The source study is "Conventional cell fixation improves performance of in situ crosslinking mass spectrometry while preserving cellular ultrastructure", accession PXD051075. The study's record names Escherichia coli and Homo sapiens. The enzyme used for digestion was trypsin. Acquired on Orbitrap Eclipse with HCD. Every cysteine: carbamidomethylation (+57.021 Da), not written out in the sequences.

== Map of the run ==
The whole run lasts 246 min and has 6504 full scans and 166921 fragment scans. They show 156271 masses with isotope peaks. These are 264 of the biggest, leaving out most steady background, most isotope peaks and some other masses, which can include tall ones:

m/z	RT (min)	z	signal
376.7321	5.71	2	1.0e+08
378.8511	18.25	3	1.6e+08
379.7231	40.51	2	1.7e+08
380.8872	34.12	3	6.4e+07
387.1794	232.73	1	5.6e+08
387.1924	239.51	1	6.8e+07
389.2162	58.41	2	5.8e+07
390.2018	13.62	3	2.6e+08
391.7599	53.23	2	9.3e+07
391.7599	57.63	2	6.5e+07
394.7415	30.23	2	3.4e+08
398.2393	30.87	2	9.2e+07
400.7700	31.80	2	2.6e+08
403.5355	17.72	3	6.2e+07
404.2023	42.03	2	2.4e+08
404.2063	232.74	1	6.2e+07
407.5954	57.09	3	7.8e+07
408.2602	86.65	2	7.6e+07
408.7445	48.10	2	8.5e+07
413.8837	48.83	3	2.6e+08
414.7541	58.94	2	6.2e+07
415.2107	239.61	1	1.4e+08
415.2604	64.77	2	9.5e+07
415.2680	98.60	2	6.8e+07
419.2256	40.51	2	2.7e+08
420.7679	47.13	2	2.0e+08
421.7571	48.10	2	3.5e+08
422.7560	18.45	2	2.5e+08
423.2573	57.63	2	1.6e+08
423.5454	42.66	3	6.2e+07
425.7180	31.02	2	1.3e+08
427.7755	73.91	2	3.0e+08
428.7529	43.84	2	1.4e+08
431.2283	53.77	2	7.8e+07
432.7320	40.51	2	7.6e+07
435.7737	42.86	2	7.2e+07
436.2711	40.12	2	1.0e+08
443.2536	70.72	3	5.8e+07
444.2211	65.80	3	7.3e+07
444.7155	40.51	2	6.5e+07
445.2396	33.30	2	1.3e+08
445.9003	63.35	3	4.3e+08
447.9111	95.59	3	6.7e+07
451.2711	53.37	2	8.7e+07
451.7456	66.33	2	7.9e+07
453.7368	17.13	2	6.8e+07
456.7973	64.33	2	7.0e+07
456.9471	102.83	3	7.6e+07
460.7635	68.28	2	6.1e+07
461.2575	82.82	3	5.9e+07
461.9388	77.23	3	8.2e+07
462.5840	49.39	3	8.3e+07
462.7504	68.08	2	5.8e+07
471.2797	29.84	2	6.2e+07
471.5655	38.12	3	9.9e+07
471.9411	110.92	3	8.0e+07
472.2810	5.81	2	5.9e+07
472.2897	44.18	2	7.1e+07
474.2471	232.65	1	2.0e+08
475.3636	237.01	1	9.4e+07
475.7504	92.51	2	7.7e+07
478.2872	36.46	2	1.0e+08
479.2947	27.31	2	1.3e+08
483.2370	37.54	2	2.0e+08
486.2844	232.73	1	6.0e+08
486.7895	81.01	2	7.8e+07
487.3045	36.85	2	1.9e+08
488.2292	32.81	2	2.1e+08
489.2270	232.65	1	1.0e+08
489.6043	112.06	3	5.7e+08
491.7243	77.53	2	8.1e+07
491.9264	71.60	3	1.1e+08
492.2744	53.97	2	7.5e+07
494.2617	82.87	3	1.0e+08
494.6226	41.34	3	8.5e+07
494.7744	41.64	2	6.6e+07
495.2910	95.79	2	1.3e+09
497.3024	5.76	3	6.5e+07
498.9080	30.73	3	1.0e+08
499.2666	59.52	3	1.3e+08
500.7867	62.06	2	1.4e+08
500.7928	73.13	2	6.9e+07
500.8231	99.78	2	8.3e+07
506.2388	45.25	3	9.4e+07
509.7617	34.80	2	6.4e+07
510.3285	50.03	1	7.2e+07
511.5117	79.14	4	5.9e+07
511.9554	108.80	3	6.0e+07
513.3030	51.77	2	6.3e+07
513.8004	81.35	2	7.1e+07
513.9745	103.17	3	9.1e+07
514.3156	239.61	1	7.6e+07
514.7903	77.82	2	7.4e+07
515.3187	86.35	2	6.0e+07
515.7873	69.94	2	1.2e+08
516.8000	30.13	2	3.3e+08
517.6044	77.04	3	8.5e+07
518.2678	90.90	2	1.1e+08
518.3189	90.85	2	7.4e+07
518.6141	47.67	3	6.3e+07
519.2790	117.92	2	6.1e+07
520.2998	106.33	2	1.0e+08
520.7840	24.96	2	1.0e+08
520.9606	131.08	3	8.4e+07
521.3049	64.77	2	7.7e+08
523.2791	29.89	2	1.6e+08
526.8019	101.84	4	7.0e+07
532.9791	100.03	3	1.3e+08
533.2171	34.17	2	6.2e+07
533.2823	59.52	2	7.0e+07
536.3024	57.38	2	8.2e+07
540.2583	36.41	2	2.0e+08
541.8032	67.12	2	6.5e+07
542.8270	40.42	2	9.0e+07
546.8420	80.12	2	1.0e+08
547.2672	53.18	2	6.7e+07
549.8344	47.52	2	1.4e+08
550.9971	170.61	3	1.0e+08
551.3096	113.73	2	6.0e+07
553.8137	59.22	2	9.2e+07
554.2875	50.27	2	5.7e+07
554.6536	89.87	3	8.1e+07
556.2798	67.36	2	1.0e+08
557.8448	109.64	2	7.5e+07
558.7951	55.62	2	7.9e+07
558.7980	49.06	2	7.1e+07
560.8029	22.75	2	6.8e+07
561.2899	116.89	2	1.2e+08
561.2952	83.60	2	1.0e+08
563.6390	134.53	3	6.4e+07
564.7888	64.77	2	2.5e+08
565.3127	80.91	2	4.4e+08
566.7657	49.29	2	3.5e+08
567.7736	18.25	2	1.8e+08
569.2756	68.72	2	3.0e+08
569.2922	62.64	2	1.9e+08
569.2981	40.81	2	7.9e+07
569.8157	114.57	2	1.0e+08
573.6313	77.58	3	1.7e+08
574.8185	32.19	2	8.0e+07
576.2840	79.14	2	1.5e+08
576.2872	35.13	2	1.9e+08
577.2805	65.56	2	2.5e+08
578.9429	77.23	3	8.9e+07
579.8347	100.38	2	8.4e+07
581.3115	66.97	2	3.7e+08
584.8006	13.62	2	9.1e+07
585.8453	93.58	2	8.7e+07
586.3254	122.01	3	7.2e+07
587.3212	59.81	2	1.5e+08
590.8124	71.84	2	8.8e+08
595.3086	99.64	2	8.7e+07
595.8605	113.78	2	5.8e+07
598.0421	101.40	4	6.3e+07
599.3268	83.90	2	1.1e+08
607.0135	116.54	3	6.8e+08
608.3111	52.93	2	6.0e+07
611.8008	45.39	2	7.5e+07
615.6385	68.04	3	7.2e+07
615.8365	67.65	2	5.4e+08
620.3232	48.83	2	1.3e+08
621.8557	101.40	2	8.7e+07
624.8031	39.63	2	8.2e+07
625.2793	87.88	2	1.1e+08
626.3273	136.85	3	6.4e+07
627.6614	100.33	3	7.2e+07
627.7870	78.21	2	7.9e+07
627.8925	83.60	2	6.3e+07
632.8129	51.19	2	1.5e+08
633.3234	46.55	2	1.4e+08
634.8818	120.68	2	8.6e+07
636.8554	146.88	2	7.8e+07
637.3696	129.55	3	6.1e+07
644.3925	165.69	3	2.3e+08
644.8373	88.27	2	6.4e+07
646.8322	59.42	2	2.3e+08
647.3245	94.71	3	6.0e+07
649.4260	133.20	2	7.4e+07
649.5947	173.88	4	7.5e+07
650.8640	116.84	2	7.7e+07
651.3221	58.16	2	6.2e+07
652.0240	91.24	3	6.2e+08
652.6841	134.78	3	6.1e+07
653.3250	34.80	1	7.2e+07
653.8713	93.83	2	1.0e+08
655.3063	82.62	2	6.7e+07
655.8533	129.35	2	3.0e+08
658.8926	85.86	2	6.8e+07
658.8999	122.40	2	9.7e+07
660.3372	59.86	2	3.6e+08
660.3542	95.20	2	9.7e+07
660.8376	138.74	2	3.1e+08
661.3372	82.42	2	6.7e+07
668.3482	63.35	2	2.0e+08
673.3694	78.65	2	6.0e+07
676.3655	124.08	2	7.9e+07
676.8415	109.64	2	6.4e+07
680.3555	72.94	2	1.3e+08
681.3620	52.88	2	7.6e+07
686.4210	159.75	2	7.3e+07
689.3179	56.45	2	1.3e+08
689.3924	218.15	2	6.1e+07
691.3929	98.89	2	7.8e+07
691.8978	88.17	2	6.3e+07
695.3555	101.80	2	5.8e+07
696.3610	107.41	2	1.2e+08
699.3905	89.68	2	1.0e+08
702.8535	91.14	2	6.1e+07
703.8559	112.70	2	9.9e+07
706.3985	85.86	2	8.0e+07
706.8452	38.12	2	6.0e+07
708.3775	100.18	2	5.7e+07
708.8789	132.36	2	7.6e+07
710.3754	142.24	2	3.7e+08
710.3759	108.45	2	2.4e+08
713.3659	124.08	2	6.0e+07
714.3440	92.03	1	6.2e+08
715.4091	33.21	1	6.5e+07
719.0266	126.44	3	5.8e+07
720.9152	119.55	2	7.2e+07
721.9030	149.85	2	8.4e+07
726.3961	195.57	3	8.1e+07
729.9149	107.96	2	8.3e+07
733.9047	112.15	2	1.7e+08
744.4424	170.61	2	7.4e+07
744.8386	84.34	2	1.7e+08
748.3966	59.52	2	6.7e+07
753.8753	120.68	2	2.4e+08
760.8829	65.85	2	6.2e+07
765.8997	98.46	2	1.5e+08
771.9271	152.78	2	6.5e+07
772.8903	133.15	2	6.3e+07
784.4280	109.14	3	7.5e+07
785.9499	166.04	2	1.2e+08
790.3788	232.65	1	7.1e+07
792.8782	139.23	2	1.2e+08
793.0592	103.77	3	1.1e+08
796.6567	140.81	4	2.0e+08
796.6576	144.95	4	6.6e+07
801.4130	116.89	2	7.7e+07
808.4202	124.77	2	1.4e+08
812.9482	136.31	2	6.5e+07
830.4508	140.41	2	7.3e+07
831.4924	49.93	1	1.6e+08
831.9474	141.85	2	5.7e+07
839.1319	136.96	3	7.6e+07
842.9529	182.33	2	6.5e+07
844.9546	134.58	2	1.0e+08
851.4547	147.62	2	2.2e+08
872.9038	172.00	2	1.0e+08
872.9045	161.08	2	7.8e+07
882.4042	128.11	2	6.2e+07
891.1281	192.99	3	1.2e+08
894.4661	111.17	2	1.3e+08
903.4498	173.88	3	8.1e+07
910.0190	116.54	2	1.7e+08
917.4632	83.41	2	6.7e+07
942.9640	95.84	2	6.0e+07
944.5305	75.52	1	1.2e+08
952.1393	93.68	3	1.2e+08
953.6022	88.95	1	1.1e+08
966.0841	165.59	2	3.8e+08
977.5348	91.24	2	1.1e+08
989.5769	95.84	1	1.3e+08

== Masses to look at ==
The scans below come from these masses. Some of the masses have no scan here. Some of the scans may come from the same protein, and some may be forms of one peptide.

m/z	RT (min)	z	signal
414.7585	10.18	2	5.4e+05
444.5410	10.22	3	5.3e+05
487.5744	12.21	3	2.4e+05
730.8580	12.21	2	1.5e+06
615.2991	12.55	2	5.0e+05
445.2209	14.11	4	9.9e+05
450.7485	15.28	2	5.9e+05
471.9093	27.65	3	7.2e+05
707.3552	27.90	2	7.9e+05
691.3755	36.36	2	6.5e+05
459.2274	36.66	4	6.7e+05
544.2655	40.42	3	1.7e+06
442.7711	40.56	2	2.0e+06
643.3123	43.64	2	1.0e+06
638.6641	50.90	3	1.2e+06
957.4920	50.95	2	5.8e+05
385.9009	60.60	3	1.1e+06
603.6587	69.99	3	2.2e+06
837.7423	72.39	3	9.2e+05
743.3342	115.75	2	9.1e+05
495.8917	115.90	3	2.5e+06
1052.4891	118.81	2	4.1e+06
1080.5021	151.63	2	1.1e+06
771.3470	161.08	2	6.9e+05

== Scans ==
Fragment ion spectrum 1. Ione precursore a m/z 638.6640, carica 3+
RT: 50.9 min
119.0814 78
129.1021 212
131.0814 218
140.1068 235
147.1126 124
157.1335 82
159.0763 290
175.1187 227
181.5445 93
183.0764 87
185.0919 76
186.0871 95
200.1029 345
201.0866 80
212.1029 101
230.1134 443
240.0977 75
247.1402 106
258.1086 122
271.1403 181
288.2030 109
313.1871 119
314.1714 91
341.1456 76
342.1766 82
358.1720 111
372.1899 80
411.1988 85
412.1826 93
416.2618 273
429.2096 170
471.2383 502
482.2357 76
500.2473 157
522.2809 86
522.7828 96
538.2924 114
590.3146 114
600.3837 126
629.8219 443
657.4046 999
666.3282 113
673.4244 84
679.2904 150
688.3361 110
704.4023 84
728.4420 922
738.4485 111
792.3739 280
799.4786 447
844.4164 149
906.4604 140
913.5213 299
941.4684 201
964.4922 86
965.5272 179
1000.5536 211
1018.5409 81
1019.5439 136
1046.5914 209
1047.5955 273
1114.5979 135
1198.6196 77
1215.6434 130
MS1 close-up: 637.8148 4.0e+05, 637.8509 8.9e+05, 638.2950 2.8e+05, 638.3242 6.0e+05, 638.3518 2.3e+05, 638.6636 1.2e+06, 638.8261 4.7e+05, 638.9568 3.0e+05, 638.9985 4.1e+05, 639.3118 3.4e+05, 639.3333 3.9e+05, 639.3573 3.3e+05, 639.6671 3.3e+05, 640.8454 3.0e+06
Assignment: SAAQAAAQTNSNAAGK[+56.0262]QLR
Match probability: 90%
Source protein: SERPINE1 mRNA-binding protein 1 (SERBP1, Q8NC51)
Peak identities:
131.08 → a2
159.08 → b2
175.12 → y1
186.09 → internal NA
200.10 → internal AQ
212.10 → b3-H2O
230.11 → b3
271.14 → internal AAQ
288.20 → y2
313.19 → internal K[+56.0262]Q
341.15 → b4-NH3
342.18 → internal AAQA
358.17 → b4
372.19 → internal AAQT
411.20 → b5-H2O
412.18 → b5-NH3
416.26 → y3
429.21 → b5
482.24 → b6-H2O
500.25 → b6
600.38 → y4
657.40 → y5
728.44 → y6
799.48 → y7
913.52 → y8
1000.55 → y9
1114.60 → y10
1198.62 → y11-NH3
1215.64 → y11

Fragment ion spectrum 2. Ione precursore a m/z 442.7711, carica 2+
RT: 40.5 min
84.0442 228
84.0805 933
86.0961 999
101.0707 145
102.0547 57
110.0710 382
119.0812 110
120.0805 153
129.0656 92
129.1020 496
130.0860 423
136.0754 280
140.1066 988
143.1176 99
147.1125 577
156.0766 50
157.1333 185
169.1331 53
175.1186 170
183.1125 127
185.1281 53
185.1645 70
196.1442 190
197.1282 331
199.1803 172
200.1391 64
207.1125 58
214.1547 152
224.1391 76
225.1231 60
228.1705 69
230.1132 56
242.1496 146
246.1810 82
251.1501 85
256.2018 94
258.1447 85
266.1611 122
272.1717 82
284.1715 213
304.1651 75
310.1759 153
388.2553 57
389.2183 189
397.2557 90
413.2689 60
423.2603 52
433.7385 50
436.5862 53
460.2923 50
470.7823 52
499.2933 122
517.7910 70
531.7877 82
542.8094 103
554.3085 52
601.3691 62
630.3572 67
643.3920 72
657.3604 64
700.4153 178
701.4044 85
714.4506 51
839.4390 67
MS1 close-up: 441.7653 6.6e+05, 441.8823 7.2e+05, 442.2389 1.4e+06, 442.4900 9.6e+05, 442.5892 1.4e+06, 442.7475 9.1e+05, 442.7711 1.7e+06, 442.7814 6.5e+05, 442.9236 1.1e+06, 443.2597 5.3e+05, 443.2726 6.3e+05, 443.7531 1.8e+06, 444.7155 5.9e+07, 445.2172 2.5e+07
Assignment: K[+56.0262]GFVLHK
Match probability: 45%
Not ruled out: [+56.0262]-KGFVLHK 40%
The fragments leave the site open.
Source protein: SERPINE1 mRNA-binding protein 1 (SERBP1, Q8NC51)
Peak identities under the best match:
84.08 → immonium K-NH3
86.10 → immonium L/I
110.07 → immonium H
120.08 → immonium F
129.10 → y1-H2O
130.09 → y1-NH3
147.11 → y1
157.13 → a1
214.15 → a2
224.14 → b2-H2O
225.12 → b2-NH3
242.15 → b2
266.16 → y2-H2O
284.17 → y2
304.17 → internal GFV
389.22 → b3
397.26 → y3
601.37 → b5
643.39 → y5
700.42 → y6

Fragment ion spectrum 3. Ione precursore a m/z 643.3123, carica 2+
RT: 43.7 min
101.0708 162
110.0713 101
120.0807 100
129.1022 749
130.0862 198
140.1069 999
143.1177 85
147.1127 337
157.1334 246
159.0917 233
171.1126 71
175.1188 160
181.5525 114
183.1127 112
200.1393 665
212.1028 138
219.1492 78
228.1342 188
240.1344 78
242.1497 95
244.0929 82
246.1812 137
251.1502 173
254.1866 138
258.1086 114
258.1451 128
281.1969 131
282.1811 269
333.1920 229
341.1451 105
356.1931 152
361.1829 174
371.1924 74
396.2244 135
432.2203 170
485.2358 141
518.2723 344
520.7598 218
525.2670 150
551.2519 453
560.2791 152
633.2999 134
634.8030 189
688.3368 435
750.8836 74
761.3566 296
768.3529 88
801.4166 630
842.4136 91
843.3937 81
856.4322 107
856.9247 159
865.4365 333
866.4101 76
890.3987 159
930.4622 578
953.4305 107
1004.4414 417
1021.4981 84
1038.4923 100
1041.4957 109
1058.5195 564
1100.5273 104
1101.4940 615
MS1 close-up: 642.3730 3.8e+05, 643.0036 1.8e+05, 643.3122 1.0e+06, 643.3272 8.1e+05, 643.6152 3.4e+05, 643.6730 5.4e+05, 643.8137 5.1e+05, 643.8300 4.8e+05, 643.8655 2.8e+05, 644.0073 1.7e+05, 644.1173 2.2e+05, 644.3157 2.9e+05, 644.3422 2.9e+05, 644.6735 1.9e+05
Assignment: K[+56.0262]PNEGADGQWK
Match probability: 90%
Source protein: SERPINE1 mRNA-binding protein 1 (SERBP1, Q8NC51)
Peak identities:
101.07 → immonium Q
129.10 → y1-H2O
130.09 → y1-NH3
147.11 → y1
157.13 → a1
159.09 → immonium W
244.09 → internal GAD
254.19 → a2
258.11 → internal EGA
282.18 → b2
333.19 → y2
341.15 → internal PNE
396.22 → b3
518.27 → y4
525.27 → b4
551.25 → y10²⁺
633.30 → y5
634.80 → precursor-NH3²⁺
761.36 → y7
768.35 → b7
890.40 → y8
953.43 → b9
1004.44 → y9
1101.49 → y10

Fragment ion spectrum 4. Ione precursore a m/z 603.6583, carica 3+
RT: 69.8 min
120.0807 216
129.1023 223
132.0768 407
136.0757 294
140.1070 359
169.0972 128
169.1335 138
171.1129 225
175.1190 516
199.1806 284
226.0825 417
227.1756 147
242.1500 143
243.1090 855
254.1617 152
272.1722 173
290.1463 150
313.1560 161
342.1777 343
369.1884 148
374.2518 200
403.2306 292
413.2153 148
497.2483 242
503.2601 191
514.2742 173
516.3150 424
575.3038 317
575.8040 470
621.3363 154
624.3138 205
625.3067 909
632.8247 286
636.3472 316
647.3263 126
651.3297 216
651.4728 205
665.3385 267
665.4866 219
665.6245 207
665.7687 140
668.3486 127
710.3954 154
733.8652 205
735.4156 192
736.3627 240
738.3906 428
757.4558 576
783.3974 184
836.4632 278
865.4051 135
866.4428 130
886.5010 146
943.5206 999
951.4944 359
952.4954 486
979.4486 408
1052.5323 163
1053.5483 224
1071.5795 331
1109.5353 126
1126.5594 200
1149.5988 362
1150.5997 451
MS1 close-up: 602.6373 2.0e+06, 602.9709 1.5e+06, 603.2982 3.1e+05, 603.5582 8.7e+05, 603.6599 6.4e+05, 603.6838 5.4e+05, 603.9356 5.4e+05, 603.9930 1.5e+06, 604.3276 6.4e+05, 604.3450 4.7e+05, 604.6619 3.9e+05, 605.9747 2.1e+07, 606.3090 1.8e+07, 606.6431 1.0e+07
Assignment: RPDQQLQGEGK[+56.0262]IIDR
Match probability: 90%
Source protein: SERPINE1 mRNA-binding protein 1 (SERBP1, Q8NC51)
Peak identities:
175.12 → y1
254.16 → b2
290.15 → y2
313.16 → b5²⁺
369.19 → b3
403.23 → y3
497.25 → b4
516.32 → y4
625.31 → b5
647.33 → b11²⁺
710.40 → a6
738.39 → b6
757.46 → y6
866.44 → b7
886.50 → y7
943.52 → y8
1071.58 → y9
1109.54 → b10

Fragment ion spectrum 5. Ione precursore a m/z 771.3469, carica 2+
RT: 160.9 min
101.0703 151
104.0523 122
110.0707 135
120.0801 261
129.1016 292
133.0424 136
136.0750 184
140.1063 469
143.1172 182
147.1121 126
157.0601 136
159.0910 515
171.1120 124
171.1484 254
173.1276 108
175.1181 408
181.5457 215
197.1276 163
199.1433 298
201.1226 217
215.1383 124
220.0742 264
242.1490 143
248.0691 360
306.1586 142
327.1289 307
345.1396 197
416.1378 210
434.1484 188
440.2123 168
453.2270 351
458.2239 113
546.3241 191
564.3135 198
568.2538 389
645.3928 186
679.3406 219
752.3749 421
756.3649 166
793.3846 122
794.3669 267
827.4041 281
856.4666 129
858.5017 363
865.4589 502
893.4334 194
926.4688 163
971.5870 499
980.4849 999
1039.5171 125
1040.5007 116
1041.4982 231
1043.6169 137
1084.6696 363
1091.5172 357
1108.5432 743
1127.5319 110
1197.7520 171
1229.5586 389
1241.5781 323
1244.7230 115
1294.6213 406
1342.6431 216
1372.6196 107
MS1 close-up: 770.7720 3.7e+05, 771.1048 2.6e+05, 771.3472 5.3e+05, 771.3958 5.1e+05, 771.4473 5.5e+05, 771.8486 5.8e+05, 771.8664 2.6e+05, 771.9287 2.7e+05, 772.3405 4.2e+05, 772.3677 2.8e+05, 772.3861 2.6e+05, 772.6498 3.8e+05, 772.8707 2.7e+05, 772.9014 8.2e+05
Assignment: CSWQDLK[+56.0262]DFMR
Match probability: 90%
Source protein: Serine/arginine-rich splicing factor 6 (SRSF6, Q13247)
Peak identities:
101.07 → immonium Q
104.05 → immonium M
120.08 → immonium F
133.04 → a1
159.09 → immonium W
175.12 → y1
220.07 → a2
248.07 → b2
306.16 → y2
416.14 → b3-H2O
434.15 → b3
453.23 → y3
568.25 → y4
752.37 → y5
865.46 → y6
980.48 → y7
1091.52 → y8-NH3
1108.54 → y8
1294.62 → y9

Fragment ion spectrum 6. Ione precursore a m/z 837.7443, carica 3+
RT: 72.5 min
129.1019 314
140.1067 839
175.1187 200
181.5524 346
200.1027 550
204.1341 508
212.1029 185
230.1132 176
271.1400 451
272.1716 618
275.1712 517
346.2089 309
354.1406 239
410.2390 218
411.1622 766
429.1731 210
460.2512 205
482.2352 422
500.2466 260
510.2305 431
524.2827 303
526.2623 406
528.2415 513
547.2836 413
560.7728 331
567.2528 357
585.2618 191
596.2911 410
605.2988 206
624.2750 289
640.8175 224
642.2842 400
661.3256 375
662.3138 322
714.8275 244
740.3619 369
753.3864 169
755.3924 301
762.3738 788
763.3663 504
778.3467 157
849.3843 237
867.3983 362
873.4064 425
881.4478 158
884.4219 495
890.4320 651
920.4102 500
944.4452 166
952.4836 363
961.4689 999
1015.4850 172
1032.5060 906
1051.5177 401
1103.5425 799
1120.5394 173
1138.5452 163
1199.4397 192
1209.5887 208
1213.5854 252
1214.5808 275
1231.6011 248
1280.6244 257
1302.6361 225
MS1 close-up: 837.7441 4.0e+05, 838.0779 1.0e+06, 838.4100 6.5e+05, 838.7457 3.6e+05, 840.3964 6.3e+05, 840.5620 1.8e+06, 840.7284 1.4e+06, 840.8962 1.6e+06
Assignment: EAGGGGVGGPGAK[+56.0262]SAAQAAAQTNSNAAGK
Match probability: 90%
Source protein: SERPINE1 mRNA-binding protein 1 (SERBP1, Q8NC51)
Peak identities:
129.10 → y1-H2O
200.10 → internal AQ
204.13 → y2
212.10 → internal GGP
230.11 → a3
271.14 → internal AAQ
275.17 → y3
346.21 → y4
354.14 → b5-H2O
410.24 → internal PGAK[+56.0262]
411.16 → b6-H2O
429.17 → b6
460.25 → y5
500.25 → a7
510.23 → b7-H2O
526.26 → b13²⁺
528.24 → b7
547.28 → y6
560.77 → b14-H2O²⁺
567.25 → b8-H2O
585.26 → b8
596.29 → b15-H2O²⁺
605.30 → b15²⁺
624.28 → b9-H2O
640.82 → b16²⁺
642.28 → b9
661.33 → y7
740.36 → b18²⁺
762.37 → y8
778.35 → b11-H2O
849.38 → b12-H2O
867.40 → b12
873.41 → y9-NH3
890.43 → y9
944.45 → y10-NH3
961.47 → y10
1015.49 → y11-NH3
1032.51 → y11
1051.52 → b13
1103.54 → y12
1120.54 → b14-H2O
1138.55 → b14
1209.59 → b15
1213.59 → y13-H2O
1214.58 → y13-NH3
1231.60 → y13
1280.62 → b16
1302.64 → y14

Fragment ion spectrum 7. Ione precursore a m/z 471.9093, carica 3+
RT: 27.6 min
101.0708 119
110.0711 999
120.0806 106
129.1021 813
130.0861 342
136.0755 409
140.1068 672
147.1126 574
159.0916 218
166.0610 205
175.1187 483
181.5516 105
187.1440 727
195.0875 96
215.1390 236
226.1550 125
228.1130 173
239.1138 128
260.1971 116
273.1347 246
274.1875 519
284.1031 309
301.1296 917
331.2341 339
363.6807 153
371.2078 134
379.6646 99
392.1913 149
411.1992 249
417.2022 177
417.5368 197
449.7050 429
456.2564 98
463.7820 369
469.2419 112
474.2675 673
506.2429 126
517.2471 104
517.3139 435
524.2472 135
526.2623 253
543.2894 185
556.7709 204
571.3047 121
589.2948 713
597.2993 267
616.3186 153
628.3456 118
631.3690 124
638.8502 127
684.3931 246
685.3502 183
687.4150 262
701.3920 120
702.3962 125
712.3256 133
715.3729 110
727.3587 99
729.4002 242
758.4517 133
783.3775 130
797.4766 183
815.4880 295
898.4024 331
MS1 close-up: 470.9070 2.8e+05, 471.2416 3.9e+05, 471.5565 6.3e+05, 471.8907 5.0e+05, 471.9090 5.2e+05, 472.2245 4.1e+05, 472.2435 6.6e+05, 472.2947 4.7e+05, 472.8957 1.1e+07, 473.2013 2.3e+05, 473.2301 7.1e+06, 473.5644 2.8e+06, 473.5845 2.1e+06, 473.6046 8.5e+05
Assignment: KPNEGADGQWK[+56.0262]K
Match probability: 90%
Source protein: SERPINE1 mRNA-binding protein 1 (SERBP1, Q8NC51)
Peak identities:
101.07 → immonium Q
129.10 → y1-H2O
130.09 → y1-NH3
147.11 → y1
159.09 → immonium W
226.16 → b2
331.23 → y2
469.24 → b4
517.31 → y3
526.26 → b5
597.30 → b6
628.35 → y4-NH3
702.40 → y5
712.33 → b7

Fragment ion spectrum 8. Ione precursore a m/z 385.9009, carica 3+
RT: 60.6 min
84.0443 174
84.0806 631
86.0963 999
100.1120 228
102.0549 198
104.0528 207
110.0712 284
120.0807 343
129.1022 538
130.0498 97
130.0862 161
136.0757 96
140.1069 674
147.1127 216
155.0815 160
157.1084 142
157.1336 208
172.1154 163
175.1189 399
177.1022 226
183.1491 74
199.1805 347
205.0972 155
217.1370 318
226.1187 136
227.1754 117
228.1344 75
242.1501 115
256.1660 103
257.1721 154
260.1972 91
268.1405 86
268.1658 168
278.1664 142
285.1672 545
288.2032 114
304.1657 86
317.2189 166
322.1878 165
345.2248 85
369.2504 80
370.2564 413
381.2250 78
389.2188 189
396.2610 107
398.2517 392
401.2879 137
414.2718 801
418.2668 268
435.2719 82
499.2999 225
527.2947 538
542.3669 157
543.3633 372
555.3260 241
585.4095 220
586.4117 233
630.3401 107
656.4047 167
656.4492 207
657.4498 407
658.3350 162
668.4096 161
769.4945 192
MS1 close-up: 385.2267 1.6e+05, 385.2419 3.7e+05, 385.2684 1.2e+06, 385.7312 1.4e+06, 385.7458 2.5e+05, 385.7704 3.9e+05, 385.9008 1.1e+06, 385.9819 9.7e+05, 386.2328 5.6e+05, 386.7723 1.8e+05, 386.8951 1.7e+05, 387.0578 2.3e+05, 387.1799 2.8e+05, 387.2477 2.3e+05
Assignment: K[+56.0262]GFVLHK[+56.0262]SK
Match probability: 75%
Not ruled out: another sequence or form 25%
Source protein: SERPINE1 mRNA-binding protein 1 (SERBP1, Q8NC51), if the peptide is right
Peak identities:
84.08 → immonium K-NH3
86.10 → immonium L/I
110.07 → immonium H
120.08 → immonium F
129.10 → y1-H2O
130.09 → y1-NH3
147.11 → y1
157.13 → a1
242.15 → b2
278.17 → y4²⁺
304.17 → internal GFV
389.22 → b3
418.27 → y3
435.27 → internal LHK[+56.0262]
555.33 → y4
668.41 → y5

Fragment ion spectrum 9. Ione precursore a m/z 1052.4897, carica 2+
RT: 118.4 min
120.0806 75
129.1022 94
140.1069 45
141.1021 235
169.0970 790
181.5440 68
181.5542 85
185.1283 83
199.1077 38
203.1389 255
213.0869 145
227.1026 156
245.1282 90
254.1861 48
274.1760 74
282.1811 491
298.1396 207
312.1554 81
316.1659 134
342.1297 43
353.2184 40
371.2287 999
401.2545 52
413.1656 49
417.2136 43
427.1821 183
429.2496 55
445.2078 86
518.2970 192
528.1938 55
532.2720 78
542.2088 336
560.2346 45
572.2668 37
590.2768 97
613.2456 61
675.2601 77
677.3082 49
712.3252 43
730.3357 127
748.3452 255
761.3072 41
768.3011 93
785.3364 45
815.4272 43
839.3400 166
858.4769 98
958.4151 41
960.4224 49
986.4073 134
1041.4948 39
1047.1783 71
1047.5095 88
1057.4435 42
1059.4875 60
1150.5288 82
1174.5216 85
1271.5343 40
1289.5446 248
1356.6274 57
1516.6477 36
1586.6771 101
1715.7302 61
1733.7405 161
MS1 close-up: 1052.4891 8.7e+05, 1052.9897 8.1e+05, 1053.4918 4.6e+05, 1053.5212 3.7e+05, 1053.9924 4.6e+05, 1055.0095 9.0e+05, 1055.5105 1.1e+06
Assignment: TDKSSASAPDVDDPEAFPALA
Match probability: 99%
Source protein: SERPINE1 mRNA-binding protein 1 (SERBP1, Q8NC51)
Peak identities:
120.08 → immonium F
185.13 → y2-H2O
203.14 → y2
274.18 → y3
282.18 → internal PAL
298.14 → internal PEA
312.16 → internal PDV
316.17 → internal AFP
342.13 → internal DPE
353.22 → y4-H2O
371.23 → y4
413.17 → internal DPEA
427.18 → internal PDVD
429.25 → internal FPAL
445.21 → internal PEAF
518.30 → y5
542.21 → internal PDVDD
572.27 → b6-H2O
590.28 → b6
677.31 → b7
730.34 → b8-H2O
748.35 → b8
785.34 → b16-NH3²⁺
815.43 → y8
960.42 → b10
1041.49 → b11-H2O
1059.49 → b11
1174.52 → b12
1271.53 → b13-H2O
1289.54 → b13
1356.63 → y13
1586.68 → b16
1715.73 → b17-H2O
1733.74 → b17

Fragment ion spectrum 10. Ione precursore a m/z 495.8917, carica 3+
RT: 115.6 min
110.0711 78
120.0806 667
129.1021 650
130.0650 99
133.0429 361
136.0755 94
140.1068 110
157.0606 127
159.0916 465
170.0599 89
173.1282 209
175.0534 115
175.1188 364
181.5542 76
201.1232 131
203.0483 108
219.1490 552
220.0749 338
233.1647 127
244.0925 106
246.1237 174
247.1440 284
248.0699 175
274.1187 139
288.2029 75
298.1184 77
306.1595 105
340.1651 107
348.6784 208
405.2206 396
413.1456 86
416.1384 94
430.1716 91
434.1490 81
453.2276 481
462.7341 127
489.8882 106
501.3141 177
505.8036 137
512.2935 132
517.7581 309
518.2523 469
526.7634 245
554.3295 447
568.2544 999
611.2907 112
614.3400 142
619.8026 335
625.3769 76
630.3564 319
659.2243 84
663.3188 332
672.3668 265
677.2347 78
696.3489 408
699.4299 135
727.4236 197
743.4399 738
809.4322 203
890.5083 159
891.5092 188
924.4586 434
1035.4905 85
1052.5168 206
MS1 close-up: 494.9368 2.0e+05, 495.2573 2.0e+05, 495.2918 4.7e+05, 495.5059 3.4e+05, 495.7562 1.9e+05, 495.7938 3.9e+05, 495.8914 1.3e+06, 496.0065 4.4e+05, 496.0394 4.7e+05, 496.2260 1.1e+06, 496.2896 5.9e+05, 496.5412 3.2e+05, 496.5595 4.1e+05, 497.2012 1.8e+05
Compared with scan 5, the neutral mass is about 56.03 Da lighter. Shared peaks include scan 5's b2, b3, y1, y2, y3 and y4. Shifted by that mass: scan 5's y5 to 696.35, y6 to 809.43, y7 to 924.46, y8 to 1052.52.
Assignment: CSWQDLKDFMR
Match probability: 99%
Source protein: Serine/arginine-rich splicing factor 6 (SRSF6, Q13247)
Peak identities:
120.08 → immonium F
133.04 → a1
159.09 → immonium W
175.12 → y1
220.07 → a2
244.09 → internal QD
246.12 → internal SW-CO
248.07 → b2
274.12 → internal SW
306.16 → y2
340.17 → y5-NH3²⁺
348.68 → y5²⁺
405.22 → y6²⁺
416.14 → b3-H2O
430.17 → internal WQD
434.15 → b3
453.23 → y3
462.73 → y7²⁺
489.89 → precursor-H2O³⁺
517.76 → y8-H2O²⁺
518.25 → y8-NH3²⁺
526.76 → y8²⁺
568.25 → y4
611.29 → y9-NH3²⁺
619.80 → y9²⁺
659.22 → b5-H2O
663.32 → y10²⁺
677.23 → b5
696.35 → y5
809.43 → y6
924.46 → y7
1035.49 → y8-NH3
1052.52 → y8
Probable co-eluting peptide: VFLENVIR [z=2] - b2 247.14, y2 288.20, y4 501.31, y5 630.36, y6 743.44, y7 890.51

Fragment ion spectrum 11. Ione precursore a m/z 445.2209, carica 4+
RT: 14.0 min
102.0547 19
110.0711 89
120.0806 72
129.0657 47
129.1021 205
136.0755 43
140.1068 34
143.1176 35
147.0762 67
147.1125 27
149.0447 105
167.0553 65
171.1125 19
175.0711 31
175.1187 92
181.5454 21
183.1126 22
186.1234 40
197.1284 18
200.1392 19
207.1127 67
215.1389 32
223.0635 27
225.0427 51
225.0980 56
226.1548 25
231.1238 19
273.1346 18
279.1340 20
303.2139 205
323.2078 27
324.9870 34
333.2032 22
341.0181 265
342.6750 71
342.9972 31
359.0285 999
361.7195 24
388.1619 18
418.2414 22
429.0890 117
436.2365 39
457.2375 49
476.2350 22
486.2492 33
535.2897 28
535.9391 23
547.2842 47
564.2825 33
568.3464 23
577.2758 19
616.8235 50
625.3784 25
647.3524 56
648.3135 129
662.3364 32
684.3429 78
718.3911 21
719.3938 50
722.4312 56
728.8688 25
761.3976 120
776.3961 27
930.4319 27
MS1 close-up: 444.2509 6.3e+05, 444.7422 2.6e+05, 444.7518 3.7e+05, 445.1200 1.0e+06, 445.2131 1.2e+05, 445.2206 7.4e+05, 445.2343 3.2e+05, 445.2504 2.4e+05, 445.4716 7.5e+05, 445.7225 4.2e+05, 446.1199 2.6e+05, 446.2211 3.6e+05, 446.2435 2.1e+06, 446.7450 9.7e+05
Assignment: SSFSHYSGLKHEDKR
Match probability: 99%
Source protein: SERPINE1 mRNA-binding protein 1 (SERBP1, Q8NC51)
Peak identities:
102.05 → immonium E
110.07 → immonium H
120.08 → immonium F
136.08 → immonium Y
147.08 → a2
175.07 → b2
175.12 → y1
303.21 → y2
342.68 → y5²⁺
388.16 → internal SHY
418.24 → y3
457.24 → y11³⁺
486.25 → y12³⁺
535.29 → y9²⁺
547.28 → y4
564.28 → y14³⁺
616.82 → y10²⁺
684.34 → y5
728.87 → y12²⁺

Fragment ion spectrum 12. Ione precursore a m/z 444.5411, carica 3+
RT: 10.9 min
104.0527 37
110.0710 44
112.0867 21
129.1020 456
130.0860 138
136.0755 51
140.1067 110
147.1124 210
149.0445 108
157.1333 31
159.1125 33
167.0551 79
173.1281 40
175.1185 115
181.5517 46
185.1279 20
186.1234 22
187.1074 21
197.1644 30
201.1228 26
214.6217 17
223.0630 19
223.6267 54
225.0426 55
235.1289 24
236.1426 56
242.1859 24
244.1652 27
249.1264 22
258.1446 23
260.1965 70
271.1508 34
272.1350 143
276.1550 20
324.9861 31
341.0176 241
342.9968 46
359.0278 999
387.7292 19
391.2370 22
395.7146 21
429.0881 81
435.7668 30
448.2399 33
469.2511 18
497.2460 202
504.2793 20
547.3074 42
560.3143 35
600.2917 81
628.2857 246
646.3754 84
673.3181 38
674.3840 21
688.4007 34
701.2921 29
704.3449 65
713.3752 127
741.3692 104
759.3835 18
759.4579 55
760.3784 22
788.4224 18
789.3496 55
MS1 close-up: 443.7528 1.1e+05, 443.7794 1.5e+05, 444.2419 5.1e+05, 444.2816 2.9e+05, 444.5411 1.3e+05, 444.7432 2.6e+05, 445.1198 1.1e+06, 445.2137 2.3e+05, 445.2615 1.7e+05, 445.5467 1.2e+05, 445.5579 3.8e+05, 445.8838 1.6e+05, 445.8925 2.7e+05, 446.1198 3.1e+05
Assignment: RDRDGYSYGSR
Match probability: 90%
Source protein: Serine/arginine-rich splicing factor 6 (SRSF6, Q13247)
Peak identities:
112.09 → immonium R-NH3
136.08 → immonium Y
175.12 → y1
214.62 → b3²⁺
272.14 → b2
789.35 → y7

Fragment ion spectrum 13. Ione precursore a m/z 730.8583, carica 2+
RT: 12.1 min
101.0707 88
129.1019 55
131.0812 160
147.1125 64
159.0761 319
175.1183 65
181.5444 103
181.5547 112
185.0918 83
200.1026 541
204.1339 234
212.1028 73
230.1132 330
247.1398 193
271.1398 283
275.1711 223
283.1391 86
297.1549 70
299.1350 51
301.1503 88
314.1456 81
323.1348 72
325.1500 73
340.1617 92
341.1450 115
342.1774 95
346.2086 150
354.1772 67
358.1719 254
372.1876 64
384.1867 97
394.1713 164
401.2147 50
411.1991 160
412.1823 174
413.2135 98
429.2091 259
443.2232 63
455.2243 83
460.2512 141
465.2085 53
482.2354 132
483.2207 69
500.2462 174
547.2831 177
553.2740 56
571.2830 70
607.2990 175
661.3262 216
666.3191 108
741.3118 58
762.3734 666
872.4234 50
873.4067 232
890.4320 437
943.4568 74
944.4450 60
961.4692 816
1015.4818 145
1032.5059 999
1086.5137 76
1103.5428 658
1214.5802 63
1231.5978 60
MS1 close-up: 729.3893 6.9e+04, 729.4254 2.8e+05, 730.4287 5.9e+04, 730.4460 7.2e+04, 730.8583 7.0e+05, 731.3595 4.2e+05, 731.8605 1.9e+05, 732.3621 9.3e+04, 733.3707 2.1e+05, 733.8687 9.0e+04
Relative to scan 1, the neutral mass is about 453.27 Da lighter. Shared peaks include that scan's b2, b3, b4, b5 and b6. Shifted by that mass: that scan's y4 to 147.11 (y1 here), y5 to 204.13 (y2 here), y6 to 275.17 (y3 here), y7 to 346.21 (y4 here), y8 to 460.25 (y5 here).
Assignment: SAAQAAAQTNSNAAGK
Match probability: 99%
Source protein: SERPINE1 mRNA-binding protein 1 (SERBP1, Q8NC51)
Peak identities:
101.07 → immonium Q
129.10 → y1-H2O
131.08 → a2
147.11 → y1
159.08 → b2
200.10 → internal AQ
204.13 → y2
212.10 → b3-H2O
230.11 → b3
271.14 → internal AAQ
275.17 → y3
283.14 → internal AQT-H2O
301.15 → internal AQT
314.15 → internal NAAG
340.16 → b4-H2O
341.15 → b4-NH3
342.18 → internal AAQA
346.21 → y4
358.17 → b4
372.19 → internal AAQT
401.21 → a5
411.20 → b5-H2O
412.18 → b5-NH3
429.21 → b5
443.22 → y5-NH3
460.25 → y5
482.24 → b6-H2O
483.22 → b6-NH3
500.25 → b6
547.28 → y6
553.27 → b7-H2O
571.28 → b7
607.30 → y13-H2O²⁺
661.33 → y7
762.37 → y8
872.42 → y9-H2O
873.41 → y9-NH3
890.43 → y9
943.46 → y10-H2O
944.45 → y10-NH3
961.47 → y10
1015.48 → y11-NH3
1032.51 → y11
1086.51 → y12-NH3
1103.54 → y12
1214.58 → y13-NH3
1231.60 → y13

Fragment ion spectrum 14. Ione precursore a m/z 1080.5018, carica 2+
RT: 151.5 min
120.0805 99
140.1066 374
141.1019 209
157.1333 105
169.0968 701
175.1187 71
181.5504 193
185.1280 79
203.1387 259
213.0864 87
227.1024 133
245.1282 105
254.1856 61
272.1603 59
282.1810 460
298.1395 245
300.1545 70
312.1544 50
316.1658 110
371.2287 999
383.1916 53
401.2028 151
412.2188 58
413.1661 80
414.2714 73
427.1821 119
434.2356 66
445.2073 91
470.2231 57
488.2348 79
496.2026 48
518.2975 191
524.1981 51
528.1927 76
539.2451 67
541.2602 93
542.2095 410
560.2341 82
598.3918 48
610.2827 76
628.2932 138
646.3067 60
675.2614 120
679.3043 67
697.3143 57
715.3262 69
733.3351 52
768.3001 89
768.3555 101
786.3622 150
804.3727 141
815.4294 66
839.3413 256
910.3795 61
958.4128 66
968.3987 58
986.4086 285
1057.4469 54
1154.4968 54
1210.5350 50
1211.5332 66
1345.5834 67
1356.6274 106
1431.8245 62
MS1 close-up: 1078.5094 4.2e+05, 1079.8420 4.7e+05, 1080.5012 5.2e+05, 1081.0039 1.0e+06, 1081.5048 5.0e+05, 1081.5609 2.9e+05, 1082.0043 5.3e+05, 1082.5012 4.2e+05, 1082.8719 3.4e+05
Assignment: TDK[+56.0262]SSASAPDVDDPEAFPALA
Match probability: 40%
Not ruled out: another sequence or form 60%
Source protein: SERPINE1 mRNA-binding protein 1 (SERBP1, Q8NC51), if the peptide is right
Peak identities:
120.08 → immonium F
185.13 → y2-H2O
203.14 → y2
282.18 → internal PAL
298.14 → internal PEA
312.15 → internal PDV
316.17 → internal AFP
371.23 → y4
383.19 → b3-H2O
401.20 → b3
413.17 → internal DPEA
427.18 → internal PDVD
445.21 → internal PEAF
470.22 → b4-H2O
488.23 → b4
518.30 → y5
542.21 → internal PDVDD
628.29 → b6-H2O
646.31 → b6
715.33 → b7-H2O
733.34 → b7
786.36 → b8-H2O
804.37 → b8
815.43 → y8
1345.58 → b13
1356.63 → y13

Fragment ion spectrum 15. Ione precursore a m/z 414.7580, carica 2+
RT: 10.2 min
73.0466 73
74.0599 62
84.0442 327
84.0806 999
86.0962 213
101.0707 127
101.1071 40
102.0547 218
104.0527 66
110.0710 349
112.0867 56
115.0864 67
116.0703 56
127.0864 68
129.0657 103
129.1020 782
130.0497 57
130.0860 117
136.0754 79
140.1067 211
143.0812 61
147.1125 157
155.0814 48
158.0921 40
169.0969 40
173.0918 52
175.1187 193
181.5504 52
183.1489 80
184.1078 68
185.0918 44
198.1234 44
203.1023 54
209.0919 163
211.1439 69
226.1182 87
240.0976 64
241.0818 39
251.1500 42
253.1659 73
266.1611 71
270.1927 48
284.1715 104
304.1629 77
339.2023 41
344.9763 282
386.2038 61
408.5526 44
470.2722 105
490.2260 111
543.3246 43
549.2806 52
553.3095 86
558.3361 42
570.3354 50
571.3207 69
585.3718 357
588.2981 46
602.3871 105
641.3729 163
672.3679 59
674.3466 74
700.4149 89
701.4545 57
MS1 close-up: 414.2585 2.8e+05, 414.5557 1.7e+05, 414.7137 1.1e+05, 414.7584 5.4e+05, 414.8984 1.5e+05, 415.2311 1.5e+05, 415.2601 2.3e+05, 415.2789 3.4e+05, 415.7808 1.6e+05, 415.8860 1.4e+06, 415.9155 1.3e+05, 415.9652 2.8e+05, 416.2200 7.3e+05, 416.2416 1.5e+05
Assignment: KGFVLHK
Match probability: 90%
Source protein: SERPINE1 mRNA-binding protein 1 (SERBP1, Q8NC51)
Peak identities:
84.08 → immonium K-NH3
86.10 → immonium L/I
101.11 → a1
110.07 → immonium H
129.10 → y1-H2O
130.09 → y1-NH3
147.11 → y1
169.10 → b2-NH3
266.16 → y2-H2O
284.17 → y2
700.41 → y6

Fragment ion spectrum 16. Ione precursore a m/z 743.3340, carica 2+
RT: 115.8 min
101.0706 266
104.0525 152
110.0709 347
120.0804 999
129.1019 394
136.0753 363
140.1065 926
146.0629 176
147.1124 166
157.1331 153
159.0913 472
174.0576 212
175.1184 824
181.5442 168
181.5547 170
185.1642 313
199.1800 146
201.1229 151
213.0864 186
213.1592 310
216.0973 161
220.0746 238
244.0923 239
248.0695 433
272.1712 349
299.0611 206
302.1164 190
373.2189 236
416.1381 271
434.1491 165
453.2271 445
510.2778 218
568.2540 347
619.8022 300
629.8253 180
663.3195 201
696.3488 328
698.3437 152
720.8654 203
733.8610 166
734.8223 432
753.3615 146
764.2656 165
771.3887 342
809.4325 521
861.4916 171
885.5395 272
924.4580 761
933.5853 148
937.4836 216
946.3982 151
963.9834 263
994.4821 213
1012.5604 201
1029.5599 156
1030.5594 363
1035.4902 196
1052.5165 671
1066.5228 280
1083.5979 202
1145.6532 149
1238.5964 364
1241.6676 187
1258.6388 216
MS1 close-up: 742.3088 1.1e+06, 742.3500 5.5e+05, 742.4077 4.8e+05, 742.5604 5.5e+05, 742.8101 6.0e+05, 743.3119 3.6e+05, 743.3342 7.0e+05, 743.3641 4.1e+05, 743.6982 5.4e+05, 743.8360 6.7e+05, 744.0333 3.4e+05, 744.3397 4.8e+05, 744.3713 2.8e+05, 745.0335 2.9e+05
Same neutral mass as scan 10, in a different charge state and at about the same time. Shared peaks include that scan's y3, y4, y5, y6, y7, y8, y9²⁺ and y10²⁺.
Assignment: CSWQDLKDFMR
Match probability: 99%
Source protein: Serine/arginine-rich splicing factor 6 (SRSF6, Q13247)
Peak identities:
101.07 → immonium Q
104.05 → immonium M
120.08 → immonium F
159.09 → immonium W
175.12 → y1
216.10 → internal QD-CO
220.07 → a2
244.09 → internal QD
248.07 → b2
416.14 → b3-H2O
434.15 → b3
453.23 → y3
568.25 → y4
619.80 → y9²⁺
663.32 → y10²⁺
696.35 → y5
734.82 → precursor-NH3²⁺
809.43 → y6
924.46 → y7
1035.49 → y8-NH3
1052.52 → y8
1238.60 → y9

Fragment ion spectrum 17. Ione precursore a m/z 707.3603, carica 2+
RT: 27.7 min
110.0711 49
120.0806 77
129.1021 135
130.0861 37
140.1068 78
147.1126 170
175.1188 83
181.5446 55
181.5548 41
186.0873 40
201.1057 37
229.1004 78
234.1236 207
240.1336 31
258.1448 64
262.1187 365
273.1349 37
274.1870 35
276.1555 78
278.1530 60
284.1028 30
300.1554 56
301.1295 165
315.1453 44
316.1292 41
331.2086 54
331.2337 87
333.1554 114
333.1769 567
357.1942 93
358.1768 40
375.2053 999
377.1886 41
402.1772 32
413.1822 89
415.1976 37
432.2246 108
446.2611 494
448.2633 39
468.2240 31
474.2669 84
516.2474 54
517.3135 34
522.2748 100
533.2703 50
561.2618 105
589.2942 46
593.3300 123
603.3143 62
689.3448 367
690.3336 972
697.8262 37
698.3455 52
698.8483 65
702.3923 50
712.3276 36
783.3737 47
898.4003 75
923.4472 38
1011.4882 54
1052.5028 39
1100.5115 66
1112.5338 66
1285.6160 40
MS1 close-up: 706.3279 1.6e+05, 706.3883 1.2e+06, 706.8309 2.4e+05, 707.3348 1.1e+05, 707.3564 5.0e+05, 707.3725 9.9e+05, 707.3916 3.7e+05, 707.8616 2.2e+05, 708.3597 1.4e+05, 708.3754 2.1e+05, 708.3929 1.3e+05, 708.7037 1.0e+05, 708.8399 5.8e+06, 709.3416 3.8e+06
Assignment: KPNEGADGQWK[+56.0262]K
Match probability: 40%
Not ruled out: another sequence or form 60%
Source protein: SERPINE1 mRNA-binding protein 1 (SERBP1, Q8NC51), if the peptide is right
Peak identities:
129.10 → y1-H2O
130.09 → y1-NH3
147.11 → y1
331.23 → y2
517.31 → y3
698.85 → precursor-NH3²⁺
702.39 → y5
712.33 → b7
1285.62 → y11

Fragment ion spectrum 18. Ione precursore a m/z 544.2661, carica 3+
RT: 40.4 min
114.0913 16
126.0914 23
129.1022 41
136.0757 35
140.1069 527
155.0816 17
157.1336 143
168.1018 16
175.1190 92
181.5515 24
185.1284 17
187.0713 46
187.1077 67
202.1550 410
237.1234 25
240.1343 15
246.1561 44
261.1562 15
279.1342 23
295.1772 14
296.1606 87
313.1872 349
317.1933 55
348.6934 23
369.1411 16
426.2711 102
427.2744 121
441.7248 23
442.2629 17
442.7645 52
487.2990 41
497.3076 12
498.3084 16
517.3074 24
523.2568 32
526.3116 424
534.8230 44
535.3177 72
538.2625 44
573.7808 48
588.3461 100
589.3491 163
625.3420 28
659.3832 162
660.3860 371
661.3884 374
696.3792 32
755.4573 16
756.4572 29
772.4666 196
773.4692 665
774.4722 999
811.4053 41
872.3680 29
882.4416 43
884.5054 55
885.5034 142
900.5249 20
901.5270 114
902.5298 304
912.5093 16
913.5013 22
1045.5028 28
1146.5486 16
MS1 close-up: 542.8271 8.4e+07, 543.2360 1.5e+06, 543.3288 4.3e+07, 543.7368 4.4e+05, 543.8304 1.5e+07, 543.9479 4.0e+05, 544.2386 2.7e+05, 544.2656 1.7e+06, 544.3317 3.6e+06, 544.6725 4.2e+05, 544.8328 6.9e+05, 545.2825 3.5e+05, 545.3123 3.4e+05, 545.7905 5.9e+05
Assignment: QAGEVTYADAHK[+56.0262]ER
Match probability: 40%
Not ruled out: another sequence or form 60%
Source protein: Serine/arginine-rich splicing factor 6 (SRSF6, Q13247), if the peptide is right
Peak identities:
136.08 → immonium Y
175.12 → y1
348.69 → y5²⁺
369.14 → b4-NH3
441.72 → y7²⁺
523.26 → y8²⁺
538.26 → precursor-H2O³⁺
573.78 → y9²⁺
625.34 → y4
696.38 → y5
811.41 → y6
882.44 → y7
1045.50 → y8
1146.55 → y9

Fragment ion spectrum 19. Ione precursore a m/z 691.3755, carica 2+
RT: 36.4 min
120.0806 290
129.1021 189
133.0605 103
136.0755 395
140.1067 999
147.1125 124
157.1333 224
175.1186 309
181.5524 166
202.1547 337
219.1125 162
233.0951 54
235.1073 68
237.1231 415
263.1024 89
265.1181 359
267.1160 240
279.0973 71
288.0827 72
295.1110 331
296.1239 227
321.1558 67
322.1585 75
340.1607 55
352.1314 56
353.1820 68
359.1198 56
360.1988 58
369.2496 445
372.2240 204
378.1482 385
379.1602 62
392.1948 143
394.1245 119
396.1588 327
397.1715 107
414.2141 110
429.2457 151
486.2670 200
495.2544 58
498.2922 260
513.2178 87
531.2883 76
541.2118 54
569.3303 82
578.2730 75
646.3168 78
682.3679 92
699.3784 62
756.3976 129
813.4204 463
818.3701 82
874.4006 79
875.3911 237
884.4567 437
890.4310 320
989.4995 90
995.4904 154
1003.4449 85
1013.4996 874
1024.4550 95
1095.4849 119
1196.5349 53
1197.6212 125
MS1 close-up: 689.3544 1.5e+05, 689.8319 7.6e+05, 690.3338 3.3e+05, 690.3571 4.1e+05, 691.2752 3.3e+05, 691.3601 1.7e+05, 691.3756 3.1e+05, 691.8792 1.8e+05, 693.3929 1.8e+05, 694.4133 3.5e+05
Assignment: K[+56.0262]K[+56.0262]EAGGGGVGGPGAK
Match probability: 90%
Source protein: SERPINE1 mRNA-binding protein 1 (SERBP1, Q8NC51)
Peak identities:
129.10 → y1-H2O
147.11 → y1
157.13 → a1
369.25 → b2
372.22 → y4
429.25 → y5
486.27 → y6
498.29 → b3
569.33 → b4
682.37 → precursor-H2O²⁺
699.38 → y9
756.40 → y10
813.42 → y11
884.46 → y12
995.49 → y13-H2O
1013.50 → y13
1197.62 → y14

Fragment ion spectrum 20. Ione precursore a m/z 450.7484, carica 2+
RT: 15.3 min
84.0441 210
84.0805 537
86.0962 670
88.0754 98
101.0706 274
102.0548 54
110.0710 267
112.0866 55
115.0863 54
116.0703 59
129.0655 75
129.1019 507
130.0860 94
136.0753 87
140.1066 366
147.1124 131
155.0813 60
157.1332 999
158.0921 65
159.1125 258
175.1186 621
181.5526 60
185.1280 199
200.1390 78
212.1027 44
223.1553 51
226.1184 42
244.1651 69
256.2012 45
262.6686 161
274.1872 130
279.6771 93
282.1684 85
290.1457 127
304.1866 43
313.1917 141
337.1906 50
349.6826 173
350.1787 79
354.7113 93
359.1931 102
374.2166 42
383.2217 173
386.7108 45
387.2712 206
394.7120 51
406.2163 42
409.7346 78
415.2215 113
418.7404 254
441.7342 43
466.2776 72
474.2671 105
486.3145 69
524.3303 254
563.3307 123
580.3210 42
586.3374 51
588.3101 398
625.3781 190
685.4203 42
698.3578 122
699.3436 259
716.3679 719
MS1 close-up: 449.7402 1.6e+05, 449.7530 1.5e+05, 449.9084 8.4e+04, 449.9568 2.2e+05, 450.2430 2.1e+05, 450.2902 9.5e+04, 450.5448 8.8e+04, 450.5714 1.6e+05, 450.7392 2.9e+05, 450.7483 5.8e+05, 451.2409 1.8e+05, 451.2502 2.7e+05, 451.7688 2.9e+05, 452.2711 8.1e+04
Assignment: AIQNK[+56.0262]DR
Match probability: 90%
Source protein: SERPINE1 mRNA-binding protein 1 (SERBP1, Q8NC51)
Peak identities:
84.04 → immonium Q-NH3
86.10 → immonium L/I
101.07 → immonium Q
112.09 → immonium R-NH3
157.13 → a2
158.09 → y1-NH3
175.12 → y1
185.13 → b2
290.15 → y2
349.68 → y5-H2O²⁺
350.18 → y5-NH3²⁺
474.27 → y3
588.31 → y4
698.36 → y5-H2O
699.34 → y5-NH3
716.37 → y5

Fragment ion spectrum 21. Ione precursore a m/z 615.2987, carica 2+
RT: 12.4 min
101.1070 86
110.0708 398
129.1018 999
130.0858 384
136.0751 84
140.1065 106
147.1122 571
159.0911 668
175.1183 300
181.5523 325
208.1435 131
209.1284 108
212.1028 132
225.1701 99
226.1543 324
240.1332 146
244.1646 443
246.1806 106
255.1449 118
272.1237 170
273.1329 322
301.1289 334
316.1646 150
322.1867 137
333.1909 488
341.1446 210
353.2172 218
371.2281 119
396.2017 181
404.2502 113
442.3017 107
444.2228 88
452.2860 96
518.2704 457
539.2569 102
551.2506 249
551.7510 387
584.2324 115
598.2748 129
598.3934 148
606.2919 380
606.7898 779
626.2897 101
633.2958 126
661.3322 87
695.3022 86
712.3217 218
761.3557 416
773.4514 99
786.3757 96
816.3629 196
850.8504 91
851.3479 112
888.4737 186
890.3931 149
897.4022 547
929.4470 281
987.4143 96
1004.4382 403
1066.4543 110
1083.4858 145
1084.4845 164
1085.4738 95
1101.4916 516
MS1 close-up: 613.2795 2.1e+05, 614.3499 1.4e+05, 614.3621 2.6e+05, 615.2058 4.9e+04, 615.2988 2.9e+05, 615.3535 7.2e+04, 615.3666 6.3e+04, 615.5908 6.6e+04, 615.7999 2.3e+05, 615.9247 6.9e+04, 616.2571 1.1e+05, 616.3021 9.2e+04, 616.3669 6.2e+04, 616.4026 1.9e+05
Against scan 3, this peptide measures about 56.03 Da lighter. Recurring here: that scan's y2, y4, y5, y7, y8, y9, y10 and y10²⁺. Shifted by that mass: that scan's b2 to 226.15, b7 to 712.32, b9 to 897.40.
Assignment: KPNEGADGQWK
Match probability: 99%
Source protein: SERPINE1 mRNA-binding protein 1 (SERBP1, Q8NC51)
Peak identities:
101.11 → a1
129.10 → y1-H2O
130.09 → y1-NH3
147.11 → y1
159.09 → immonium W
208.14 → b2-H2O
209.13 → b2-NH3
212.10 → internal PN
226.15 → b2
316.16 → y2-NH3
322.19 → b3-H2O
333.19 → y2
341.14 → internal PNE
444.22 → y3-NH3
518.27 → y4
551.25 → y10²⁺
584.23 → internal PNEGAD
606.29 → precursor-H2O²⁺
633.30 → y5
695.30 → b7-NH3
712.32 → b7
761.36 → y7
890.39 → y8
897.40 → b9
987.41 → y9-NH3
1004.44 → y9
1066.45 → b10-NH3
1083.49 → b10
1084.48 → b10 13C
1101.49 → y10

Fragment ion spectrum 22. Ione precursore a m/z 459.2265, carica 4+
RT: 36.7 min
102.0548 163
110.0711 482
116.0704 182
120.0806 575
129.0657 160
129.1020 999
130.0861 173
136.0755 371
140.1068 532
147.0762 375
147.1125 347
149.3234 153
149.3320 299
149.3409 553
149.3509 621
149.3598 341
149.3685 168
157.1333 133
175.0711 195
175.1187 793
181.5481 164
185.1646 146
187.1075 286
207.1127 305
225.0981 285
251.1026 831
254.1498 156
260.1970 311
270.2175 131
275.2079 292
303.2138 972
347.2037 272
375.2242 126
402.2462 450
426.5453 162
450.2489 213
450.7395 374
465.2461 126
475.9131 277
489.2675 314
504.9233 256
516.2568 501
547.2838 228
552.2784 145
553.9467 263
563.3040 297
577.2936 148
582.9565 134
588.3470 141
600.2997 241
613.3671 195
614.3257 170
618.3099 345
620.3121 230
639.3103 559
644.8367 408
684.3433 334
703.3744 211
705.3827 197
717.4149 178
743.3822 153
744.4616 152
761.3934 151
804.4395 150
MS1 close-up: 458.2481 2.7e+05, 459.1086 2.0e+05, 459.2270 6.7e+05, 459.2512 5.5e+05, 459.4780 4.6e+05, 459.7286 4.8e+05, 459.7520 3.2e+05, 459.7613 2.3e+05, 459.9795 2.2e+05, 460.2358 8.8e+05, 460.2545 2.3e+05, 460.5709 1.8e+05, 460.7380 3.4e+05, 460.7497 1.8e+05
Relative to scan 11, this peptide measures about 56.02 Da heavier. Recurring here: that scan's b2, y1, y2, y4 and y5. Moved by the same mass, divided by the ion's charge: scan 11's y9²⁺ to 563.30, y10²⁺ to 644.84, y11³⁺ to 475.91, y12³⁺ to 504.92, y14³⁺ to 582.96.
Assignment: SSFSHYSGLK[+56.0262]HEDKR
Match probability: 80%
Not ruled out: another sequence or form 20%
Source protein: SERPINE1 mRNA-binding protein 1 (SERBP1, Q8NC51), if the peptide is right
Peak identities:
102.05 → immonium E
110.07 → immonium H
120.08 → immonium F
136.08 → immonium Y
147.08 → a2
175.07 → b2
175.12 → y1
303.21 → y2
475.91 → y11³⁺
504.92 → y12³⁺
547.28 → y4
553.95 → y13³⁺
563.30 → y9²⁺
582.96 → y14³⁺
644.84 → y10²⁺
684.34 → y5

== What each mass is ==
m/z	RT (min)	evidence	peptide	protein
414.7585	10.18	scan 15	KGFVLHK	SERBP1
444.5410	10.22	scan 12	RDRDGYSYGSR	SRSF6
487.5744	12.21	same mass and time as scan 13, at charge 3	SAAQAAAQTNSNAAGK	SERBP1
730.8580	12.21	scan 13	SAAQAAAQTNSNAAGK	SERBP1
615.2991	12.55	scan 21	KPNEGADGQWK	SERBP1
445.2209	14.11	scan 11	SSFSHYSGLKHEDKR	SERBP1
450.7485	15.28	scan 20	AIQNK[+56.0262]DR	SERBP1
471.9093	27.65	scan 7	KPNEGADGQWK[+56.0262]K	SERBP1
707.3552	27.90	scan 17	KPNEGADGQWK[+56.0262]K (only a guess)	SERBP1, if the peptide is right
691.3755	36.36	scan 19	K[+56.0262]K[+56.0262]EAGGGGVGGPGAK	SERBP1
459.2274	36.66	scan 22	SSFSHYSGLK[+56.0262]HEDKR (uncertain)	SERBP1, if the peptide is right
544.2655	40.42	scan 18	QAGEVTYADAHK[+56.0262]ER (only a guess)	SRSF6, if the peptide is right
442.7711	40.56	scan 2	K[+56.0262]GFVLHK (site uncertain)	SERBP1
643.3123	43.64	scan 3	K[+56.0262]PNEGADGQWK	SERBP1
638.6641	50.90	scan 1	SAAQAAAQTNSNAAGK[+56.0262]QLR	SERBP1
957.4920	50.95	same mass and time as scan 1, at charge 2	SAAQAAAQTNSNAAGK[+56.0262]QLR	SERBP1
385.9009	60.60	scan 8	K[+56.0262]GFVLHK[+56.0262]SK (uncertain)	SERBP1, if the peptide is right
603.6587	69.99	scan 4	RPDQQLQGEGK[+56.0262]IIDR	SERBP1
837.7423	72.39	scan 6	EAGGGGVGGPGAK[+56.0262]SAAQAAAQTNSNAAGK	SERBP1
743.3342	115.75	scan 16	CSWQDLKDFMR	SRSF6
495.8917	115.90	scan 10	CSWQDLKDFMR	SRSF6
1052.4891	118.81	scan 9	TDKSSASAPDVDDPEAFPALA	SERBP1
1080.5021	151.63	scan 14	TDK[+56.0262]SSASAPDVDDPEAFPALA (only a guess)	SERBP1, if the peptide is right
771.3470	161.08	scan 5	CSWQDLK[+56.0262]DFMR	SRSF6

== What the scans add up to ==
- Scans 1, 2, 3, 4, 6, 7, 9, 11, 13, 15, 19, 20 and 21: 11 peptides of SERPINE1 mRNA-binding protein 1 (SERBP1, Q8NC51). These scans cover residues 38-71, 112-126, 202-216, 295-301, 310-327 and 388-408 of its 408 residues. Scans 8, 14, 17 and 22 may belong here too.
- Scans 5, 10, 12 and 16: 2 peptides of Serine/arginine-rich splicing factor 6 (SRSF6, Q13247). These scans cover residues 75-85 and 121-131 of its 344 residues. Scan 18 may belong here too.